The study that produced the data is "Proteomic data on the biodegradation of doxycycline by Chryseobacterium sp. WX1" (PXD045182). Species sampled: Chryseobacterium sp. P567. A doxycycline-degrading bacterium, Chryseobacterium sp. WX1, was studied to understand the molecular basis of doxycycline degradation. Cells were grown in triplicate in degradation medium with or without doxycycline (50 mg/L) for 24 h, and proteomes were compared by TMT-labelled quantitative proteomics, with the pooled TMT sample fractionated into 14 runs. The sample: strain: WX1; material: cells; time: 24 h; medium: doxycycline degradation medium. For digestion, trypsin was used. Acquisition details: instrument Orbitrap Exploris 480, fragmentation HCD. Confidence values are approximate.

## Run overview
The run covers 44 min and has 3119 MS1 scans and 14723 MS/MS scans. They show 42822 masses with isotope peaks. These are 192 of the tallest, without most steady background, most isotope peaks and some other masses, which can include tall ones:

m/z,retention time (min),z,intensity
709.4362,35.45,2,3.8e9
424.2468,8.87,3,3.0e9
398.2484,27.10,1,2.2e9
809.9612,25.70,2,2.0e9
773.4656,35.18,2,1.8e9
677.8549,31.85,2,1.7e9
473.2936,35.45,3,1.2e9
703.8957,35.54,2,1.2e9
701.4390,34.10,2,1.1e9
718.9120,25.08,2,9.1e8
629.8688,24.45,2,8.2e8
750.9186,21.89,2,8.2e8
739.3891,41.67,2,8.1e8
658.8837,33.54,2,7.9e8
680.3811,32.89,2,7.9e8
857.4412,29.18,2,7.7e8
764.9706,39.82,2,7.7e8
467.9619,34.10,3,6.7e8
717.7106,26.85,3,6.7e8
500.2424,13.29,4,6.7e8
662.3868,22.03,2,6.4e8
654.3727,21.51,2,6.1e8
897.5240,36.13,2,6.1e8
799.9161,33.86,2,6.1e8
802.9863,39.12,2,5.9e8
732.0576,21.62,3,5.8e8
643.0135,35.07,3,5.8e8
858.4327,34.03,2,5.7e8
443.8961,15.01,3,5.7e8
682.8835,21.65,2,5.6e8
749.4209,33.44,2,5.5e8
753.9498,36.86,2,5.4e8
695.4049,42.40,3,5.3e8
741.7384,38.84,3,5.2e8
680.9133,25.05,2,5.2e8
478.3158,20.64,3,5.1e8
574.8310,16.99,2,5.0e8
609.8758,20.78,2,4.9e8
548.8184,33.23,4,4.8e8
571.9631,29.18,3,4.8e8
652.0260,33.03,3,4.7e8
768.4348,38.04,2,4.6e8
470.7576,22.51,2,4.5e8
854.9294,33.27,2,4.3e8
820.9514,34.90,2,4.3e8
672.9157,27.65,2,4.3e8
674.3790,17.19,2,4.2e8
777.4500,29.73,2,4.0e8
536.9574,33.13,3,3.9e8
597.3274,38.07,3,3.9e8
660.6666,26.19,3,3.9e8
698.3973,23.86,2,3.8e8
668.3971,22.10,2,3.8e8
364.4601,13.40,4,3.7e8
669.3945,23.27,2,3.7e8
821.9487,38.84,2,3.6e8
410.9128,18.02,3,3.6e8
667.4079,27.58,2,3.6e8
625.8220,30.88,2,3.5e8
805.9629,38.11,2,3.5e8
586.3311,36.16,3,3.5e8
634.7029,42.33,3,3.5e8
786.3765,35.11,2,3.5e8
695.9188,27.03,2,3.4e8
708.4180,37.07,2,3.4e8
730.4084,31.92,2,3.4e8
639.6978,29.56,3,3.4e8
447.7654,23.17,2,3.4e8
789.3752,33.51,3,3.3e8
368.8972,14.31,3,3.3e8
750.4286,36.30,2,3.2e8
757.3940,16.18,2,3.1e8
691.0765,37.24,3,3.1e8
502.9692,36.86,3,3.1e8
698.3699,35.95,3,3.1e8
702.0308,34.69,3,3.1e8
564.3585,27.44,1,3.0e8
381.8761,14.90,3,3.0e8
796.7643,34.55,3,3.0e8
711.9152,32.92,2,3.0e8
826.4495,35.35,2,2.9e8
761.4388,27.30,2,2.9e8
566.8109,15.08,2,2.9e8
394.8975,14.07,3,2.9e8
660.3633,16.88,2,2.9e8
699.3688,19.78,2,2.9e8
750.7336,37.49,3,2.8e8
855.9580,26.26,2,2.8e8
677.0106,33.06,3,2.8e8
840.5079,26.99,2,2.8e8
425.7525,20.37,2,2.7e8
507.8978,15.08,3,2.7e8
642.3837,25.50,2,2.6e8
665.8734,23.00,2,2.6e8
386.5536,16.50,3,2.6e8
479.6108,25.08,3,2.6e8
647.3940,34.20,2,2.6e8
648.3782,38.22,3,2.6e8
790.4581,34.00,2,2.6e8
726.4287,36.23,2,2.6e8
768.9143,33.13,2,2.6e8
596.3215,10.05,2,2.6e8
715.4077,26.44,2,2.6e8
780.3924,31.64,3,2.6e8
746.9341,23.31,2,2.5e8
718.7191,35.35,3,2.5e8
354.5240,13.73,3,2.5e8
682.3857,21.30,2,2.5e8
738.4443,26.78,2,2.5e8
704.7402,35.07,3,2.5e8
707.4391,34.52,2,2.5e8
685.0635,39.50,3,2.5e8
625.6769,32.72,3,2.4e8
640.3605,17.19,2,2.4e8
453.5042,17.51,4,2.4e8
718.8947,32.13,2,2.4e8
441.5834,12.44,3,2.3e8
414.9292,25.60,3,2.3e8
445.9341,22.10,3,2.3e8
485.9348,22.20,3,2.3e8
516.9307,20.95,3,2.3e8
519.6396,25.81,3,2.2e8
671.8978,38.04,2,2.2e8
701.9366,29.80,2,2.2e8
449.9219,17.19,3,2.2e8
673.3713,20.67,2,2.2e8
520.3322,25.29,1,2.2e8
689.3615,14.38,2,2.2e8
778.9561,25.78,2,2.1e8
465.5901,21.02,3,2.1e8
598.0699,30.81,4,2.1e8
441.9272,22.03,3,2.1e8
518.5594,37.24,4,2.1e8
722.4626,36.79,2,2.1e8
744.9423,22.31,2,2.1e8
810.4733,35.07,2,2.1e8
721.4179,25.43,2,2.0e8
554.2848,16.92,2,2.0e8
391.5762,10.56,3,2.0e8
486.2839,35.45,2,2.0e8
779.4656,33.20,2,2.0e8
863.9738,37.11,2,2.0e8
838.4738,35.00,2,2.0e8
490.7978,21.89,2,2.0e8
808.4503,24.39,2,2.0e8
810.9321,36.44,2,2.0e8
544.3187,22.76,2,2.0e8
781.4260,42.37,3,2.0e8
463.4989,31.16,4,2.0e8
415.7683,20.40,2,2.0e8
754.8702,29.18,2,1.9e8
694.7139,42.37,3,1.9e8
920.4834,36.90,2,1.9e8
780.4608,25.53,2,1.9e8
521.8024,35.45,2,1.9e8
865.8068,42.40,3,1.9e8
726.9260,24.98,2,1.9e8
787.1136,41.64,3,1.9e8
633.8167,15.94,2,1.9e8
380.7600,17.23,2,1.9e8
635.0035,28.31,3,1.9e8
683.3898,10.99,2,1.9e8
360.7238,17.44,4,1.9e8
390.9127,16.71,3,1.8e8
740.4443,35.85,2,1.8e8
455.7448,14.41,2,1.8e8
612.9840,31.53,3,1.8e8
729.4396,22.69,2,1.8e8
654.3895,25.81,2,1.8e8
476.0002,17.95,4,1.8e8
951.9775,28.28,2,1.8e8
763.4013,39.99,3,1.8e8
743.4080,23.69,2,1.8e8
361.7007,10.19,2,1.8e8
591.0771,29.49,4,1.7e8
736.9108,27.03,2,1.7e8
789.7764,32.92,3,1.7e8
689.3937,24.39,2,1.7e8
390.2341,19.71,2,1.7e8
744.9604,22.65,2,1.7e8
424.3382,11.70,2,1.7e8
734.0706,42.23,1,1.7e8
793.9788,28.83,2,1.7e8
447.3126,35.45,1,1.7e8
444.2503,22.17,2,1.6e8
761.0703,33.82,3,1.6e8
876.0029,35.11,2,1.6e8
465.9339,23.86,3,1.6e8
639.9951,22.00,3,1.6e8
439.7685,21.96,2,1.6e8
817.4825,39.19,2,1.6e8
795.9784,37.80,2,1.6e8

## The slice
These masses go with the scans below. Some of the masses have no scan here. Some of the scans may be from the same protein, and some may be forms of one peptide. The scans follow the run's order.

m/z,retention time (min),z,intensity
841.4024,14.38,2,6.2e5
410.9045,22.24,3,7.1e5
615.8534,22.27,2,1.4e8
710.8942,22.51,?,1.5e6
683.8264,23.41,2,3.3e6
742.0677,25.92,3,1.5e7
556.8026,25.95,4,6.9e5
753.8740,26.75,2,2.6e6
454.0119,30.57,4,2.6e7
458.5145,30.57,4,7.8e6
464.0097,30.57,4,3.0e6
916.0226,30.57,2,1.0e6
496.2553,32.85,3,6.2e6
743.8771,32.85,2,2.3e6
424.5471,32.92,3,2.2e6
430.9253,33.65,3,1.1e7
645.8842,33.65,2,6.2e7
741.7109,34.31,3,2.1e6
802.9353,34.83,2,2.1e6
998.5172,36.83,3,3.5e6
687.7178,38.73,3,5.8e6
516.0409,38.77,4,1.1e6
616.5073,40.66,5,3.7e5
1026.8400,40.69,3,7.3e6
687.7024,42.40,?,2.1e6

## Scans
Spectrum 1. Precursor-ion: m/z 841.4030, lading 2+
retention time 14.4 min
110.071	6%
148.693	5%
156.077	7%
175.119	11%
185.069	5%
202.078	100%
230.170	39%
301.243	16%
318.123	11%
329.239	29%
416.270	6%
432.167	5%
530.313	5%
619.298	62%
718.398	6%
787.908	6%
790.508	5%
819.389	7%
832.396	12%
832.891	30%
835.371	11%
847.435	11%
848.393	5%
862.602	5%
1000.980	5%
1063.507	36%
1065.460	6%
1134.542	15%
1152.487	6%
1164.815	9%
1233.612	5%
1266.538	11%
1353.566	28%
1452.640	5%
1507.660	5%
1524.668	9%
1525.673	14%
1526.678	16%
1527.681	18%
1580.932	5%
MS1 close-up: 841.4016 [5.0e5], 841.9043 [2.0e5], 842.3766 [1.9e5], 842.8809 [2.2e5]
What each peak is: {"y1+ +R": 175.119, "y5+": 619.298, "y7+ +TD": 835.371, "y9+ +TE": 1065.460, "y10+ +S": 1152.487, "y11+ +N": 1266.538, "y12+ +S": 1353.566, "b1+ +[TMT6plex]-V": 329.239, "b2+ +S": 416.270, "b3+ +N": 530.313, "b5+ +ST": 718.398, "b6+ +E": 847.435, "b8+ +TD": 1063.507, "b9+ +A": 1134.542, "b10+ +V": 1233.612, "y2-NH3+": 318.123, "y3-NH3+": 432.167, "a1+": 301.243, "parent-H2O++": 832.396, "parent-NH3++": 832.891, "cleaved tag": 230.170}
First choice: [TMT6plex]-VSNSTETDAVNC[Carbamidomethyl]R (prob. 99%)

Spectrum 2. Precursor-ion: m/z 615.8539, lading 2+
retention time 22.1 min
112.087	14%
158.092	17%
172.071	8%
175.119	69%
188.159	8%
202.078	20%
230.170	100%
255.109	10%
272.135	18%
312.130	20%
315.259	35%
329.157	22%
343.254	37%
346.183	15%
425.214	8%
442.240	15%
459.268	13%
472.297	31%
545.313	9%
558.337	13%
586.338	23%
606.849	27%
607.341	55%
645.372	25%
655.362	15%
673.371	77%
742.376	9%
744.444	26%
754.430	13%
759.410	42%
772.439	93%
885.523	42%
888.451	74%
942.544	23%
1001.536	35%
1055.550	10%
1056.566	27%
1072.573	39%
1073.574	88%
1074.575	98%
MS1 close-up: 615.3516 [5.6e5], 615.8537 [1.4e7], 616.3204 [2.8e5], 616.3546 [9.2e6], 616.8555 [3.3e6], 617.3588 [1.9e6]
What each peak is: {"y1+ +R": 175.119, "y3+ +GN": 346.183, "y4+ +I": 459.268, "y5+ +V": 558.337, "y6+ +S": 645.372, "y7+ +N": 759.410, "y8+ +E": 888.451, "b1+ +[TMT6plex]-I": 343.254, "b2+ +E": 472.297, "b3+ +N": 586.338, "b4+ +S": 673.371, "b5+ +V": 772.439, "b6+ +I": 885.523, "b7+ +G": 942.544, "y1-NH3+": 158.092, "y2-NH3+": 272.135, "y3-NH3+": 329.157, "y4-NH3+": 442.240, "b4-H2O+": 655.362, "b5-H2O+": 754.430, "a1+": 315.259, "a5+": 744.444, "parent-H2O++": 606.849, "parent-NH3++": 607.341, "internal-GN": 172.071, "immonium R-NH3": 112.087, "cleaved tag": 230.170}
First choice: [TMT6plex]-IENSVIGNR (prob. 99%)

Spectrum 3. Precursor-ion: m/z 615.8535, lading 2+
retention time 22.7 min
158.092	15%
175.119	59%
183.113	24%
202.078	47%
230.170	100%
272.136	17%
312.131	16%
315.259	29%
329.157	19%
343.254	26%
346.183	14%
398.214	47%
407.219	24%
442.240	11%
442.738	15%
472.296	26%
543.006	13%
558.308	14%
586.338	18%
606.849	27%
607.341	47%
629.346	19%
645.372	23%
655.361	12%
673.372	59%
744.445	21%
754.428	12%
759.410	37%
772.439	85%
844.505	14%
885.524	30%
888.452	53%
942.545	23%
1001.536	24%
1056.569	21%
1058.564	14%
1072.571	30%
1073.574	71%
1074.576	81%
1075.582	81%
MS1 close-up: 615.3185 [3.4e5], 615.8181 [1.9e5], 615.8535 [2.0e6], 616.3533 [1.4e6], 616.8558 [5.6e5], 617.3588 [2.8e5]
Same precursor as scan 2. The peaks in common include that scan's b5+, b6+, b7+, y1+, y3+, y6+, y7+ and y8+.
What each peak is: {"y1+ +R": 175.119, "y3+ +GN": 346.183, "y6+ +SVI": 645.372, "y7+ +N": 759.410, "y8+ +E": 888.452, "b1+ +[TMT6plex]-I": 343.254, "b2+ +E": 472.296, "b3+ +N": 586.338, "b4+ +S": 673.372, "b5+ +V": 772.439, "b6+ +I": 885.524, "b7+ +G": 942.545, "y1-NH3+": 158.092, "y2-NH3+": 272.136, "y3-NH3+": 329.157, "y4-NH3+": 442.240, "b4-H2O+": 655.361, "b5-H2O+": 754.428, "a1+": 315.259, "a5+": 744.445, "parent-H2O++": 606.849, "parent-NH3++": 607.341, "cleaved tag": 230.170}
First choice: [TMT6plex]-IENSVIGNR (prob. 99%)

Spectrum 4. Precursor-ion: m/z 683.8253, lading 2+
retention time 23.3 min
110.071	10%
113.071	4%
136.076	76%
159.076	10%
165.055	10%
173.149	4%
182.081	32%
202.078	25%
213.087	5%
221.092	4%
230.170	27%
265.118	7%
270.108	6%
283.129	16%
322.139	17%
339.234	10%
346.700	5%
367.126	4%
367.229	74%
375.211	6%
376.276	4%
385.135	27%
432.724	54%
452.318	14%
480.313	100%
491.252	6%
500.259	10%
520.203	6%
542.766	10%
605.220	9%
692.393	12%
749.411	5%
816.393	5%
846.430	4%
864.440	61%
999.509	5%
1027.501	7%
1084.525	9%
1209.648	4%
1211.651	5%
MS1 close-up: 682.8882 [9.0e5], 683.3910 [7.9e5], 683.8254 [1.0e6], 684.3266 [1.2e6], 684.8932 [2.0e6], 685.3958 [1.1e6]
What each peak is: {"y1+ +Y": 182.081, "y2+ +T": 283.129, "b1+ +[TMT6plex]-H": 367.229, "b2+ +I": 480.313, "b4+ +PD": 692.393, "b5+ +G": 749.411, "b5++": 375.211, "b6+ +D": 864.440, "b6++": 432.724, "b7+ +Y": 1027.501, "b8+ +G": 1084.525, "b8++": 542.766, "y2-H2O+": 265.118, "y3-H2O+": 322.139, "b6-H2O+": 846.430, "a1+": 339.234, "a2+": 452.318, "a7+": 999.509, "internal-GT": 159.076, "internal-PD": 213.087, "internal-YG": 221.092, "internal-PDG": 270.108, "internal-PDGD": 385.135, "internal-PDGDYG": 605.220, "immonium H": 110.071, "immonium Y": 136.076, "cleaved tag": 230.170}
First choice: [TMT6plex]-HIPDGDYGTY (prob. 99%)

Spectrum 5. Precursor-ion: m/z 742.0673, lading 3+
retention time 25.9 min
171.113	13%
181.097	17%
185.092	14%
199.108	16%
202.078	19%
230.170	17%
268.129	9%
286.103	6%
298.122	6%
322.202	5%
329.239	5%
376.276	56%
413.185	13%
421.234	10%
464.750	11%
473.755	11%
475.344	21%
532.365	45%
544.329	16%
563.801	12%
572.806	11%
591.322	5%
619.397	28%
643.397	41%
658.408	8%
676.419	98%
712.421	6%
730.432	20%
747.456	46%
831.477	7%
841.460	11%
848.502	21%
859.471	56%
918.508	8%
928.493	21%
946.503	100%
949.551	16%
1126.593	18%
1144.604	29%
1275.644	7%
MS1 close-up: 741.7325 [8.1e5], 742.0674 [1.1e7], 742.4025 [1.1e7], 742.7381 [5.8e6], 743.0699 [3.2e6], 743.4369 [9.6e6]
What each peak is: {"y1+ +K[TMT6plex]": 376.276, "y2+ +V": 475.344, "y3+ +G": 532.365, "y4+ +S": 619.397, "y5+ +G": 676.419, "y6+ +A": 747.456, "y7+ +T": 848.502, "y8+ +T": 949.551, "y10++ +TM": 591.322, "b1+ +[TMT6plex]-V": 329.239, "b3+ +NT": 544.329, "b4+ +V": 643.397, "b5+ +S": 730.432, "b6+ +Q[Deamidated]": 859.471, "b7+ +S": 946.503, "b9+ +PT": 1144.604, "b10+ +M": 1275.644, "y5-H2O+": 658.408, "y7-NH3+": 831.477, "b5-H2O+": 712.421, "b6-H2O+": 841.460, "b7-H2O+": 928.493, "b9-H2O+": 1126.593, "a7+": 918.508, "internal-PT-CO": 171.113, "internal-PT-H2O": 181.097, "internal-SP": 185.092, "internal-PT": 199.108, "cleaved tag": 230.170}
First choice: [TMT6plex]-VNTVSQ[Deamidated]SPTMTTAGSGVK[TMT6plex] (prob. 99%)

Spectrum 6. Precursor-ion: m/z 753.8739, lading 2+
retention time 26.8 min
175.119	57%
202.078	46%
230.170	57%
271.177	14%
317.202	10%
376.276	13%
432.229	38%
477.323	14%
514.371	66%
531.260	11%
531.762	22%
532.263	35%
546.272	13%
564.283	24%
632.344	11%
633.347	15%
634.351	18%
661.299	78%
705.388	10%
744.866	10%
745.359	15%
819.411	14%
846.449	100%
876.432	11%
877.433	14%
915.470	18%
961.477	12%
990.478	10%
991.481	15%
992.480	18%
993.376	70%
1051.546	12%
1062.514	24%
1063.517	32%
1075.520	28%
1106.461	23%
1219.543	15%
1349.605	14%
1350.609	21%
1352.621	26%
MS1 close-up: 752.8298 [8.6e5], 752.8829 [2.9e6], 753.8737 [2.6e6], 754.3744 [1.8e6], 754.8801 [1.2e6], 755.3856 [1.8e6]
What each peak is: {"y1+ +R": 175.119, "y4+ +ILL": 514.371, "y7+ +GC[Carbamidomethyl]D": 846.449, "y8+ +N[Deamidated]": 961.477, "y9+ +N": 1075.520, "b1+ +[TMT6plex]-S": 317.202, "b2+ +D": 432.229, "b3+ +N": 546.272, "b4+ +N[Deamidated]": 661.299, "b7+ +GC[Carbamidomethyl]D": 993.376, "b8+ +I": 1106.461, "b9+ +L": 1219.543, "y2-NH3+": 271.177, "parent-H2O++": 744.866, "parent-NH3++": 745.359, "cleaved tag": 230.170}
First choice: [TMT6plex]-SDNN[Deamidated]GC[Carbamidomethyl]DILLR (prob. 99%)

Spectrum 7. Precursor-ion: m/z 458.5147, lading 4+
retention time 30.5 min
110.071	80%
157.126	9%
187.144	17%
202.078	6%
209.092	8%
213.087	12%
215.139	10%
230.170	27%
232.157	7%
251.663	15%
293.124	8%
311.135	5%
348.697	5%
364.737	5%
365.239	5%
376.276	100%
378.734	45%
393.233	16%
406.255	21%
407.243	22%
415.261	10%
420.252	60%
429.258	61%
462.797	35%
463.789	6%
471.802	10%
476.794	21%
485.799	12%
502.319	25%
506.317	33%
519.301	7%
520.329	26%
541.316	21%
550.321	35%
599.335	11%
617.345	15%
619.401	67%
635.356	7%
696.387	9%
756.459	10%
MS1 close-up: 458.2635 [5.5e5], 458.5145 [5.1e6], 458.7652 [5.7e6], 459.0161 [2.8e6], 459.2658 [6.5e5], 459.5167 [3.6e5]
What each peak is: {"y1+ +K[TMT6plex]": 376.276, "y2++ +S": 232.157, "y3+ +G": 520.329, "y4+ +D": 635.356, "b1+ +[TMT6plex]-Y": 393.233, "b2+ +I": 506.317, "b3+ +L": 619.401, "b4+ +H": 756.459, "b4++": 378.734, "b5++ +T": 429.258, "b6++ +I": 485.799, "b7++ +E": 550.321, "y3-H2O+": 502.319, "y3-H2O++": 251.663, "y4-H2O+": 617.345, "b5-H2O++": 420.252, "b6-H2O++": 476.794, "b7-H2O++": 541.316, "a1+": 365.239, "internal-TI-CO": 187.144, "internal-PD": 213.087, "internal-TI": 215.139, "immonium H": 110.071, "cleaved tag": 230.170}
First choice: [TMT6plex]-YILHTIEPDGSK[TMT6plex] (prob. 99%)

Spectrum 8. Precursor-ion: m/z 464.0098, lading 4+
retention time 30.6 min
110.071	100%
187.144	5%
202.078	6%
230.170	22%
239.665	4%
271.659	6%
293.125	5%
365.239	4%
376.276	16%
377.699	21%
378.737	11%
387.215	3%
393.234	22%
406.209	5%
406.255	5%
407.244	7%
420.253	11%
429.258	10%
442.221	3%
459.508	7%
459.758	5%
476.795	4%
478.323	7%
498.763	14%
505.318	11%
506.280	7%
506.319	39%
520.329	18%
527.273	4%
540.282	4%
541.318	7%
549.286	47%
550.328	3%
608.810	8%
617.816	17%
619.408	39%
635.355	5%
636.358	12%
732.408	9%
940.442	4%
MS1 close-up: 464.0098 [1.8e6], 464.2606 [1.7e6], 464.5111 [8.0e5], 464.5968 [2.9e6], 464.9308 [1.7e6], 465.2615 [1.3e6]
Compared with scan 7, the neutral mass is about 21.98 Da heavier. Shared peaks include that scan's b1+, b2+, b3+, b4++, b5++, y1+, y3+ and y4+.
What each peak is: {"y1+ +K[TMT6plex]": 376.276, "y3+ +GS": 520.329, "y4+ +D": 635.355, "y5+ +P": 732.408, "y6++ +E[Cation:Na]": 442.221, "y7++ +I": 498.763, "y8++ +T": 549.286, "y9++ +H": 617.816, "b1+ +[TMT6plex]-Y": 393.234, "b2+ +I": 506.319, "b3+ +L": 619.408, "b4++ +H": 378.737, "b5++ +T": 429.258, "y8-H2O++": 540.282, "y9-H2O++": 608.810, "b5-H2O++": 420.253, "b6-H2O++": 476.795, "a1+": 365.239, "a2+": 478.323, "parent-H2O++++": 459.508, "parent-NH3++++": 459.758, "immonium H": 110.071, "cleaved tag": 230.170}
First choice: [TMT6plex]-YILHTIEPDGSK[TMT6plex], carrying a sodium ion in place of a proton (+21.982 Da) at an undetermined site (prob. 90%)

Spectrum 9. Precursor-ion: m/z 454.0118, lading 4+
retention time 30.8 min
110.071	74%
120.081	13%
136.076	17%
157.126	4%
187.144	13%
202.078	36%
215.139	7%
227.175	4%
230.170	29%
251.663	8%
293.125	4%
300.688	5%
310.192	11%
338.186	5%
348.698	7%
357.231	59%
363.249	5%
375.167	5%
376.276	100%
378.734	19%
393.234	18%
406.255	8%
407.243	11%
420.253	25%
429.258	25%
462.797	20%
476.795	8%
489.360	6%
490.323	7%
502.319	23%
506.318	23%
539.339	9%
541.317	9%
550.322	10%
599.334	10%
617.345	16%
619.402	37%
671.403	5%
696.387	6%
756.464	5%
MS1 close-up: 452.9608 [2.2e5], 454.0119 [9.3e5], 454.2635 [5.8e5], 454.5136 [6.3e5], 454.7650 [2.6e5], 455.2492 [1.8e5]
Compared with scan 7, the neutral mass is about 18.01 Da lighter. Recurring here: scan 7's b1+, b2+, b3+, b4+, b4++, b5++, b7++ and y1+. Shifted by that mass: scan 7's y3+ to 502.319, y4+ to 617.345.
What each peak is: {"y1+ +K[TMT6plex]": 376.276, "y3+ +GS[Dehydrated]": 502.319, "y3++": 251.663, "y4+ +D": 617.345, "b1+ +[TMT6plex]-Y": 393.234, "b2+ +I": 506.318, "b3+ +L": 619.402, "b4+ +H": 756.464, "b4++": 378.734, "b5++ +T": 429.258, "b7++ +IE": 550.322, "y4-H2O+": 599.334, "y5-H2O+": 696.387, "y5-H2O++": 348.698, "b5-H2O++": 420.253, "b6-H2O++": 476.795, "b7-H2O++": 541.317, "internal-TI-CO": 187.144, "internal-TI": 215.139, "internal-IL": 227.175, "immonium H": 110.071, "immonium Y": 136.076, "cleaved tag": 230.170}
First choice: [TMT6plex]-YILHTIEPDGS[Dehydrated]K[TMT6plex] (prob. 85%)

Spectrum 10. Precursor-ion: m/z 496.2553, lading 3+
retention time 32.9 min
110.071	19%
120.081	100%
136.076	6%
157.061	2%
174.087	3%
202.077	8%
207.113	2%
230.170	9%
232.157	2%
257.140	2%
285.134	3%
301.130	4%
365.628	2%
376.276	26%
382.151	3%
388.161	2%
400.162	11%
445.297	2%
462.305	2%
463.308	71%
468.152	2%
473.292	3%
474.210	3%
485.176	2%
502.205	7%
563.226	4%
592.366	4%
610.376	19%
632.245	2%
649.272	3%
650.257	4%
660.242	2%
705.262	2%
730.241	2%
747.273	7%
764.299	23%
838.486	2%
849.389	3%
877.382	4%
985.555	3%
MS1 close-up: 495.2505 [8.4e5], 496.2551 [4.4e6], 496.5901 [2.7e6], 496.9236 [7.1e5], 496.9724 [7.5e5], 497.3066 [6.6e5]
What each peak is: {"y1+ +K[TMT6plex]": 376.276, "y2+ +S": 463.308, "y2++": 232.157, "y3+ +F": 610.376, "y5+ +DI": 838.486, "y6+ +F": 985.555, "b4+": 502.205, "b5+ +F": 649.272, "b6+ +D": 764.299, "b7+ +I": 877.382, "y2-H2O+": 445.297, "y3-H2O+": 592.366, "b4-NH3+": 485.176, "b5-NH3+": 632.245, "b6-NH3+": 747.273, "a2+": 174.087, "a4+": 474.210, "a7+": 849.389, "internal-HF-CO": 257.140, "internal-HF": 285.134, "internal-YH": 301.130, "internal-SYH": 388.161, "internal-HFD": 400.162, "internal-YHFD": 563.226, "immonium H": 110.071, "immonium F": 120.081, "immonium Y": 136.076, "cleaved tag": 230.170}
First choice: NSYHFDIFSK[TMT6plex] (prob. 99%)

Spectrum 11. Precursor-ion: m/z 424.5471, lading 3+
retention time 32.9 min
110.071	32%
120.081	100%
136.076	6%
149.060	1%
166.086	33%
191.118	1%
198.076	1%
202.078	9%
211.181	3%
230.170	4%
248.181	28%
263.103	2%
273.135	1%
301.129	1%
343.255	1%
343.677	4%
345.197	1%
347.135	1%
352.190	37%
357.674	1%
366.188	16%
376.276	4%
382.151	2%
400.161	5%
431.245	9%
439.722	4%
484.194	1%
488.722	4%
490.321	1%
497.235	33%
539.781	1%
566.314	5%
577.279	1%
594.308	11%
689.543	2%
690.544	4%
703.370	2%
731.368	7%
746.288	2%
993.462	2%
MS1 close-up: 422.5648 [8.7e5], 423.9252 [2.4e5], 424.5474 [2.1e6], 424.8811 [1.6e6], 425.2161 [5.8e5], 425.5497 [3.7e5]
What each peak is: {"y1+ +F": 166.086, "b2+ +[TMT6plex]-NS": 431.245, "b3+ +Y": 594.308, "b4+ +H": 731.368, "b4++": 366.188, "b5++ +F": 439.722, "b6+ +D": 993.462, "b6++": 497.235, "b3-NH3+": 577.279, "b4-NH3++": 357.674, "b6-NH3++": 488.722, "a3+": 566.314, "a4+": 703.370, "internal-FD": 263.103, "internal-YH-CO": 273.135, "internal-YH": 301.129, "internal-HFD": 400.161, "immonium H": 110.071, "immonium F": 120.081, "immonium Y": 136.076, "cleaved tag": 230.170}
First choice: [TMT6plex]-NSYHFDIF (prob. 99%)

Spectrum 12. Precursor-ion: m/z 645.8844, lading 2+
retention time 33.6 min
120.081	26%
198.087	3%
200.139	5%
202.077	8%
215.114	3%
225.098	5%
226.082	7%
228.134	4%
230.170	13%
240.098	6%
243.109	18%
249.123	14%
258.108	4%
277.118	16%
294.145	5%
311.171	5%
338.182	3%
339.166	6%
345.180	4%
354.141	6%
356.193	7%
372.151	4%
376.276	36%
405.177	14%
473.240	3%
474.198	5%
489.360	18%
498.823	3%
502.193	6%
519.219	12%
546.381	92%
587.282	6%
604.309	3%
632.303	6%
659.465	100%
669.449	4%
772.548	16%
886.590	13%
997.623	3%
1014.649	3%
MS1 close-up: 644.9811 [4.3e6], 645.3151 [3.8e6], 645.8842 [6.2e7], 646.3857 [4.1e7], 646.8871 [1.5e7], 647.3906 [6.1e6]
What each peak is: {"y1+ +K[TMT6plex]": 376.276, "y2+ +L": 489.360, "y3+ +G": 546.381, "y4+ +L": 659.465, "y5+ +I": 772.548, "y6+ +N": 886.590, "y7+ +Q": 1014.649, "b2+ +FE": 277.118, "b3+ +Q": 405.177, "b4+ +N": 519.219, "b5+ +I": 632.303, "y7-NH3+": 997.623, "b4-NH3+": 502.193, "a2+": 249.123, "a5+": 604.309, "internal-NI-CO": 200.139, "internal-QN-CO": 215.114, "internal-NI": 228.134, "internal-EQ-H2O": 240.098, "internal-QN": 243.109, "internal-EQ": 258.108, "internal-EQN-H2O": 354.141, "internal-QNI": 356.193, "internal-EQN": 372.151, "immonium F": 120.081, "cleaved tag": 230.170}
First choice: FEQNILGLK[TMT6plex] (prob. 99%)

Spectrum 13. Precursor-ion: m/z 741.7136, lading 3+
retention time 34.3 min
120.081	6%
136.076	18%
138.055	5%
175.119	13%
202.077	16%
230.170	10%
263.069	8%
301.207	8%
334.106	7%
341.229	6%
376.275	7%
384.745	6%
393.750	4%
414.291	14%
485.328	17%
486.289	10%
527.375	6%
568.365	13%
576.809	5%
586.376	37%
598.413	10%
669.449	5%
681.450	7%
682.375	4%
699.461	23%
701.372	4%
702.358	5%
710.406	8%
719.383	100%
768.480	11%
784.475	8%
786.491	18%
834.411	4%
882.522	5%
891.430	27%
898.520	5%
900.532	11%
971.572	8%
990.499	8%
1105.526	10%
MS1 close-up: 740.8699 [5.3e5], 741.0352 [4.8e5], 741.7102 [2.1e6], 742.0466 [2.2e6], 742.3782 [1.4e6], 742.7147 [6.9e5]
What each peak is: {"y1+ +R": 175.119, "y6+": 719.383, "y7+ +D": 834.411, "y8+ +G": 891.430, "y9+ +V": 990.499, "y10+ +D": 1105.526, "b1+ +[TMT6plex]-A": 301.207, "b2+ +I": 414.291, "b3+ +A": 485.328, "b4+ +T": 586.376, "b5+ +L": 699.461, "b6+ +S": 786.491, "b7+ +N": 900.532, "b8+ +A": 971.572, "y6-H2O+": 701.372, "y6-NH3+": 702.358, "b4-H2O+": 568.365, "b5-H2O+": 681.450, "b6-H2O+": 768.480, "b7-H2O+": 882.522, "internal-M[Oxidation]D": 263.069, "internal-AM[Oxidation]D": 334.106, "immonium F": 120.081, "cleaved tag": 230.170}
First choice: [TMT6plex]-AIATLSNAM[Oxidation]DVGDPSNFVR (prob. 99%)

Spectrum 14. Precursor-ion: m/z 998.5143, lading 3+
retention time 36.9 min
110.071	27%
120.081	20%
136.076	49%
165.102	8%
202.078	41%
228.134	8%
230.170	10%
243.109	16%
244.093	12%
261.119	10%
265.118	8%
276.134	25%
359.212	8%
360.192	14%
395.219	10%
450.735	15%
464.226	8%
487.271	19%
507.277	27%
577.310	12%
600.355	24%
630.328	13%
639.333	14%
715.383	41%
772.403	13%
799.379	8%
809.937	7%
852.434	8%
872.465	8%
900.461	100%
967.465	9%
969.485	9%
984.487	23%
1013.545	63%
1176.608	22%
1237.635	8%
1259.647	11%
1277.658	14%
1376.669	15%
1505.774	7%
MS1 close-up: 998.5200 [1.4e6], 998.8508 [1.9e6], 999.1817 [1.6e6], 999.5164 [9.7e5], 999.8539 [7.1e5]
What each peak is: {"y2+ +QN": 261.119, "y9+": 984.487, "y13+": 1376.669, "b1+ +[TMT6plex]-E": 359.212, "b2+ +Q": 487.271, "b3+ +I": 600.355, "b4+ +D": 715.383, "b5+ +G": 772.403, "b6+ +Q": 900.461, "b7+ +L": 1013.545, "b8+ +Y": 1176.608, "b9+ +T": 1277.658, "y2-H2O+": 243.109, "y2-NH3+": 244.093, "y7-NH3+": 799.379, "y9-NH3+": 967.465, "b9-H2O+": 1259.647, "a6+": 872.465, "internal-LN": 228.134, "internal-YT": 265.118, "internal-FQ": 276.134, "internal-PATHG": 464.226, "internal-PATHGI": 577.310, "immonium H": 110.071, "immonium F": 120.081, "immonium Y": 136.076, "cleaved tag": 230.170}
First choice: [TMT6plex]-EQIDGQLYTLNLGPTHPATHGIFQN (prob. 99%)

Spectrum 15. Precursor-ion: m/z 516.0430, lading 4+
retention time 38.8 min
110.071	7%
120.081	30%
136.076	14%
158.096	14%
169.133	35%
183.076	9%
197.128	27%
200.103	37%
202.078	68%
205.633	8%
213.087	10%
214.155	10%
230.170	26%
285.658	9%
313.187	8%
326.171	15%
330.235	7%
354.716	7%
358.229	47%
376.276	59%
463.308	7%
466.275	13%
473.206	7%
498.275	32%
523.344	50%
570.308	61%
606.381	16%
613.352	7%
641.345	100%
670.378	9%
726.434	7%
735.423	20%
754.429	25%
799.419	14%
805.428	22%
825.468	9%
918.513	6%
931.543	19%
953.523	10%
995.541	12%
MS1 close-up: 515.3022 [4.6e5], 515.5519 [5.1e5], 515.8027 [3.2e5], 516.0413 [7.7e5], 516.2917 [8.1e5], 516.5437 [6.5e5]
What each peak is: {"y1+ +K[TMT6plex]": 376.276, "y2+ +F": 523.344, "y3+ +M[Oxidation]": 670.378, "y4+ +E": 799.419, "y6+ +PV": 995.541, "y6++": 498.275, "b1+ +[TMT6plex]-Q": 358.229, "b3+ +PD": 570.308, "b4+ +A": 641.345, "b5+ +I": 754.429, "b6+ +A": 825.468, "b7+ +Q": 953.523, "y3-CH4SO+": 606.381, "y4-CH4SO+": 735.423, "y6-CH4SO+": 931.543, "y6-CH4SO++": 466.275, "a1+": 330.235, "a4+": 613.352, "a5+": 726.434, "internal-PV-CO": 169.133, "internal-PV": 197.128, "internal-AQ": 200.103, "internal-PD": 213.087, "internal-IAQ": 313.187, "internal-PVE": 326.171, "internal-PVEM[Oxidation]": 473.206, "immonium F": 120.081, "cleaved tag": 230.170}
First choice: [TMT6plex]-QPDAIAQLPVEM[Oxidation]FK[TMT6plex] (prob. 99%)

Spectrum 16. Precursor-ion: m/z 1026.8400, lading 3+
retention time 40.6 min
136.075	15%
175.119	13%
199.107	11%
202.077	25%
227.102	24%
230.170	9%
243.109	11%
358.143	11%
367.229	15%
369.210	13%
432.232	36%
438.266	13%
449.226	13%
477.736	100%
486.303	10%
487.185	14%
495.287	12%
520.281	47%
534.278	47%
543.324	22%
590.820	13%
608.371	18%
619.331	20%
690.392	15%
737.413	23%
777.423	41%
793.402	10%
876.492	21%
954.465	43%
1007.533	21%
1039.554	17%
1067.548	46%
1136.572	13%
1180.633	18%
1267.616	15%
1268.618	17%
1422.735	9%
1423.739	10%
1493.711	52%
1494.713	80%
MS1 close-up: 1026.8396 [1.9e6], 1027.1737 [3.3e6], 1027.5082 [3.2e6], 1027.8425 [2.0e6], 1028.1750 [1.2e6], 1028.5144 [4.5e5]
What each peak is: {"y1+ +R": 175.119, "y4+ +PTI": 486.303, "y5+ +G": 543.324, "y6+ +F": 690.392, "y7+ +S": 777.423, "y8+ +V": 876.492, "y9+ +M": 1007.533, "y10+ +E": 1136.572, "y11+ +M": 1267.616, "y13+ +PE": 1493.711, "b1+ +[TMT6plex]-H": 367.229, "b2+ +A": 438.266, "b3+ +G": 495.287, "b4+ +L": 608.371, "b5+ +E": 737.413, "b5++": 369.210, "b6++ +C[Carbamidomethyl]": 449.226, "b7+ +G": 954.465, "b7++": 477.736, "b8+ +I": 1067.548, "b8++": 534.278, "b9+ +I": 1180.633, "b9++": 590.820, "b10++ +G": 619.331, "b12+ +AN": 1422.735, "b13++ +Y": 793.402, "a8+": 1039.554, "internal-PT": 199.107, "internal-PE": 227.102, "internal-GAN": 243.109, "internal-PEM": 358.143, "internal-PEME": 487.185, "immonium Y": 136.075, "cleaved tag": 230.170, "y11+ isotope": 1268.618, "b12+ isotope": 1423.739, "y13+ isotope": 1494.713}
First choice: [TMT6plex]-HAGLEC[Carbamidomethyl]GIIGANYPEMEMVSFGPTIR (prob. 99%)

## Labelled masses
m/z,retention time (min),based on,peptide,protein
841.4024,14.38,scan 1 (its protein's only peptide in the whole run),[TMT6plex]-VSNSTETDAVNC[Carbamidomethyl]R,bla-A (rests on one peptide)
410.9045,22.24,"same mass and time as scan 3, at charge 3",[TMT6plex]-IENSVIGNR,Glucose-1-phosphate adenylyltransferase (A0A411DL60)
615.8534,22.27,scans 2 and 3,[TMT6plex]-IENSVIGNR,Glucose-1-phosphate adenylyltransferase (A0A411DL60)
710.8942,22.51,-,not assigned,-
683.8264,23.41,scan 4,[TMT6plex]-HIPDGDYGTY,Glucose-1-phosphate adenylyltransferase (A0A411DL60)
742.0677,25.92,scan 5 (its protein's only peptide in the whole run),[TMT6plex]-VNTVSQ[Deamidated]SPTMTTAGSGVK[TMT6plex],Enoyl-[acyl-carrier-protein] reductase [NADH] (A0A1Z3VZE7) (rests on one peptide)
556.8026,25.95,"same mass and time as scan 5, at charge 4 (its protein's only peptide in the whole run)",[TMT6plex]-VNTVSQ[Deamidated]SPTMTTAGSGVK[TMT6plex],Enoyl-[acyl-carrier-protein] reductase [NADH] (A0A1Z3VZE7) (rests on one peptide)
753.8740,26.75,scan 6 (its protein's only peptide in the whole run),[TMT6plex]-SDNN[Deamidated]GC[Carbamidomethyl]DILLR,bla-A (rests on one peptide)
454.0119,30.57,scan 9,[TMT6plex]-YILHTIEPDGS[Dehydrated]K[TMT6plex],Peptidyl-prolyl cis-trans isomerase (A0A411DPC2)
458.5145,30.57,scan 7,[TMT6plex]-YILHTIEPDGSK[TMT6plex],Peptidyl-prolyl cis-trans isomerase (A0A411DPC2)
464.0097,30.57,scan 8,"[TMT6plex]-YILHTIEPDGSK[TMT6plex] plus a sodium ion in place of a proton (+21.982 Da), site not determined",Peptidyl-prolyl cis-trans isomerase (A0A411DPC2)
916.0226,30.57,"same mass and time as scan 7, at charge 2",[TMT6plex]-YILHTIEPDGSK[TMT6plex],Peptidyl-prolyl cis-trans isomerase (A0A411DPC2)
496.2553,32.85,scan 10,NSYHFDIFSK[TMT6plex],Glucose-1-phosphate adenylyltransferase (A0A411DL60)
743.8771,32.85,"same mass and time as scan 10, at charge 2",NSYHFDIFSK[TMT6plex],Glucose-1-phosphate adenylyltransferase (A0A411DL60)
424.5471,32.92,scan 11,[TMT6plex]-NSYHFDIF,Glucose-1-phosphate adenylyltransferase (A0A411DL60)
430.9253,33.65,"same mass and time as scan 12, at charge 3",FEQNILGLK[TMT6plex],Peptidyl-prolyl cis-trans isomerase (A0A411DPC2)
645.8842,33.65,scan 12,FEQNILGLK[TMT6plex],Peptidyl-prolyl cis-trans isomerase (A0A411DPC2)
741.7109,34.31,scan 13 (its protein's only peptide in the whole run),[TMT6plex]-AIATLSNAM[Oxidation]DVGDPSNFVR,Threonine synthase (A0AAD0YW29) (rests on one peptide)
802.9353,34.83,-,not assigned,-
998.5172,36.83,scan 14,[TMT6plex]-EQIDGQLYTLNLGPTHPATHGIFQN,nuoD
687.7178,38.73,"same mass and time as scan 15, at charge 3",[TMT6plex]-QPDAIAQLPVEM[Oxidation]FK[TMT6plex],Peptidyl-prolyl cis-trans isomerase (A0A411DPC2)
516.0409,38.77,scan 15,[TMT6plex]-QPDAIAQLPVEM[Oxidation]FK[TMT6plex],Peptidyl-prolyl cis-trans isomerase (A0A411DPC2)
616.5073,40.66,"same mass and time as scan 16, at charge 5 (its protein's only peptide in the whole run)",[TMT6plex]-HAGLEC[Carbamidomethyl]GIIGANYPEMEMVSFGPTIR,Cytosol non-specific dipeptidase (A0A411DQ37) (rests on one peptide)
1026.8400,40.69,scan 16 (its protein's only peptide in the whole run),[TMT6plex]-HAGLEC[Carbamidomethyl]GIIGANYPEMEMVSFGPTIR,Cytosol non-specific dipeptidase (A0A411DQ37) (rests on one peptide)
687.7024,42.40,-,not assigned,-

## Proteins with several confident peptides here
- Scans 1 and 6: 2 peptides of beta-lactamase (bla-A, A0A411DMH2, Chryseobacterium indologenes). These scans cover residues 126-136 and 265-277 of its 292 residues.
- Scans 2, 3, 4, 10 and 11: 4 peptides of Glucose-1-phosphate adenylyltransferase (EU348_07535, A0A411DL60, Chryseobacterium indologenes). These scans cover residues 71-80, 316-324 and 391-400 of its 422 residues.
- Scans 7, 8, 9, 12 and 15: 3 peptides of Peptidyl-prolyl cis-trans isomerase (EU348_13940, A0A411DPC2, Chryseobacterium indologenes). These scans cover residues 13-24, 49-57 and 76-89 of its 166 residues.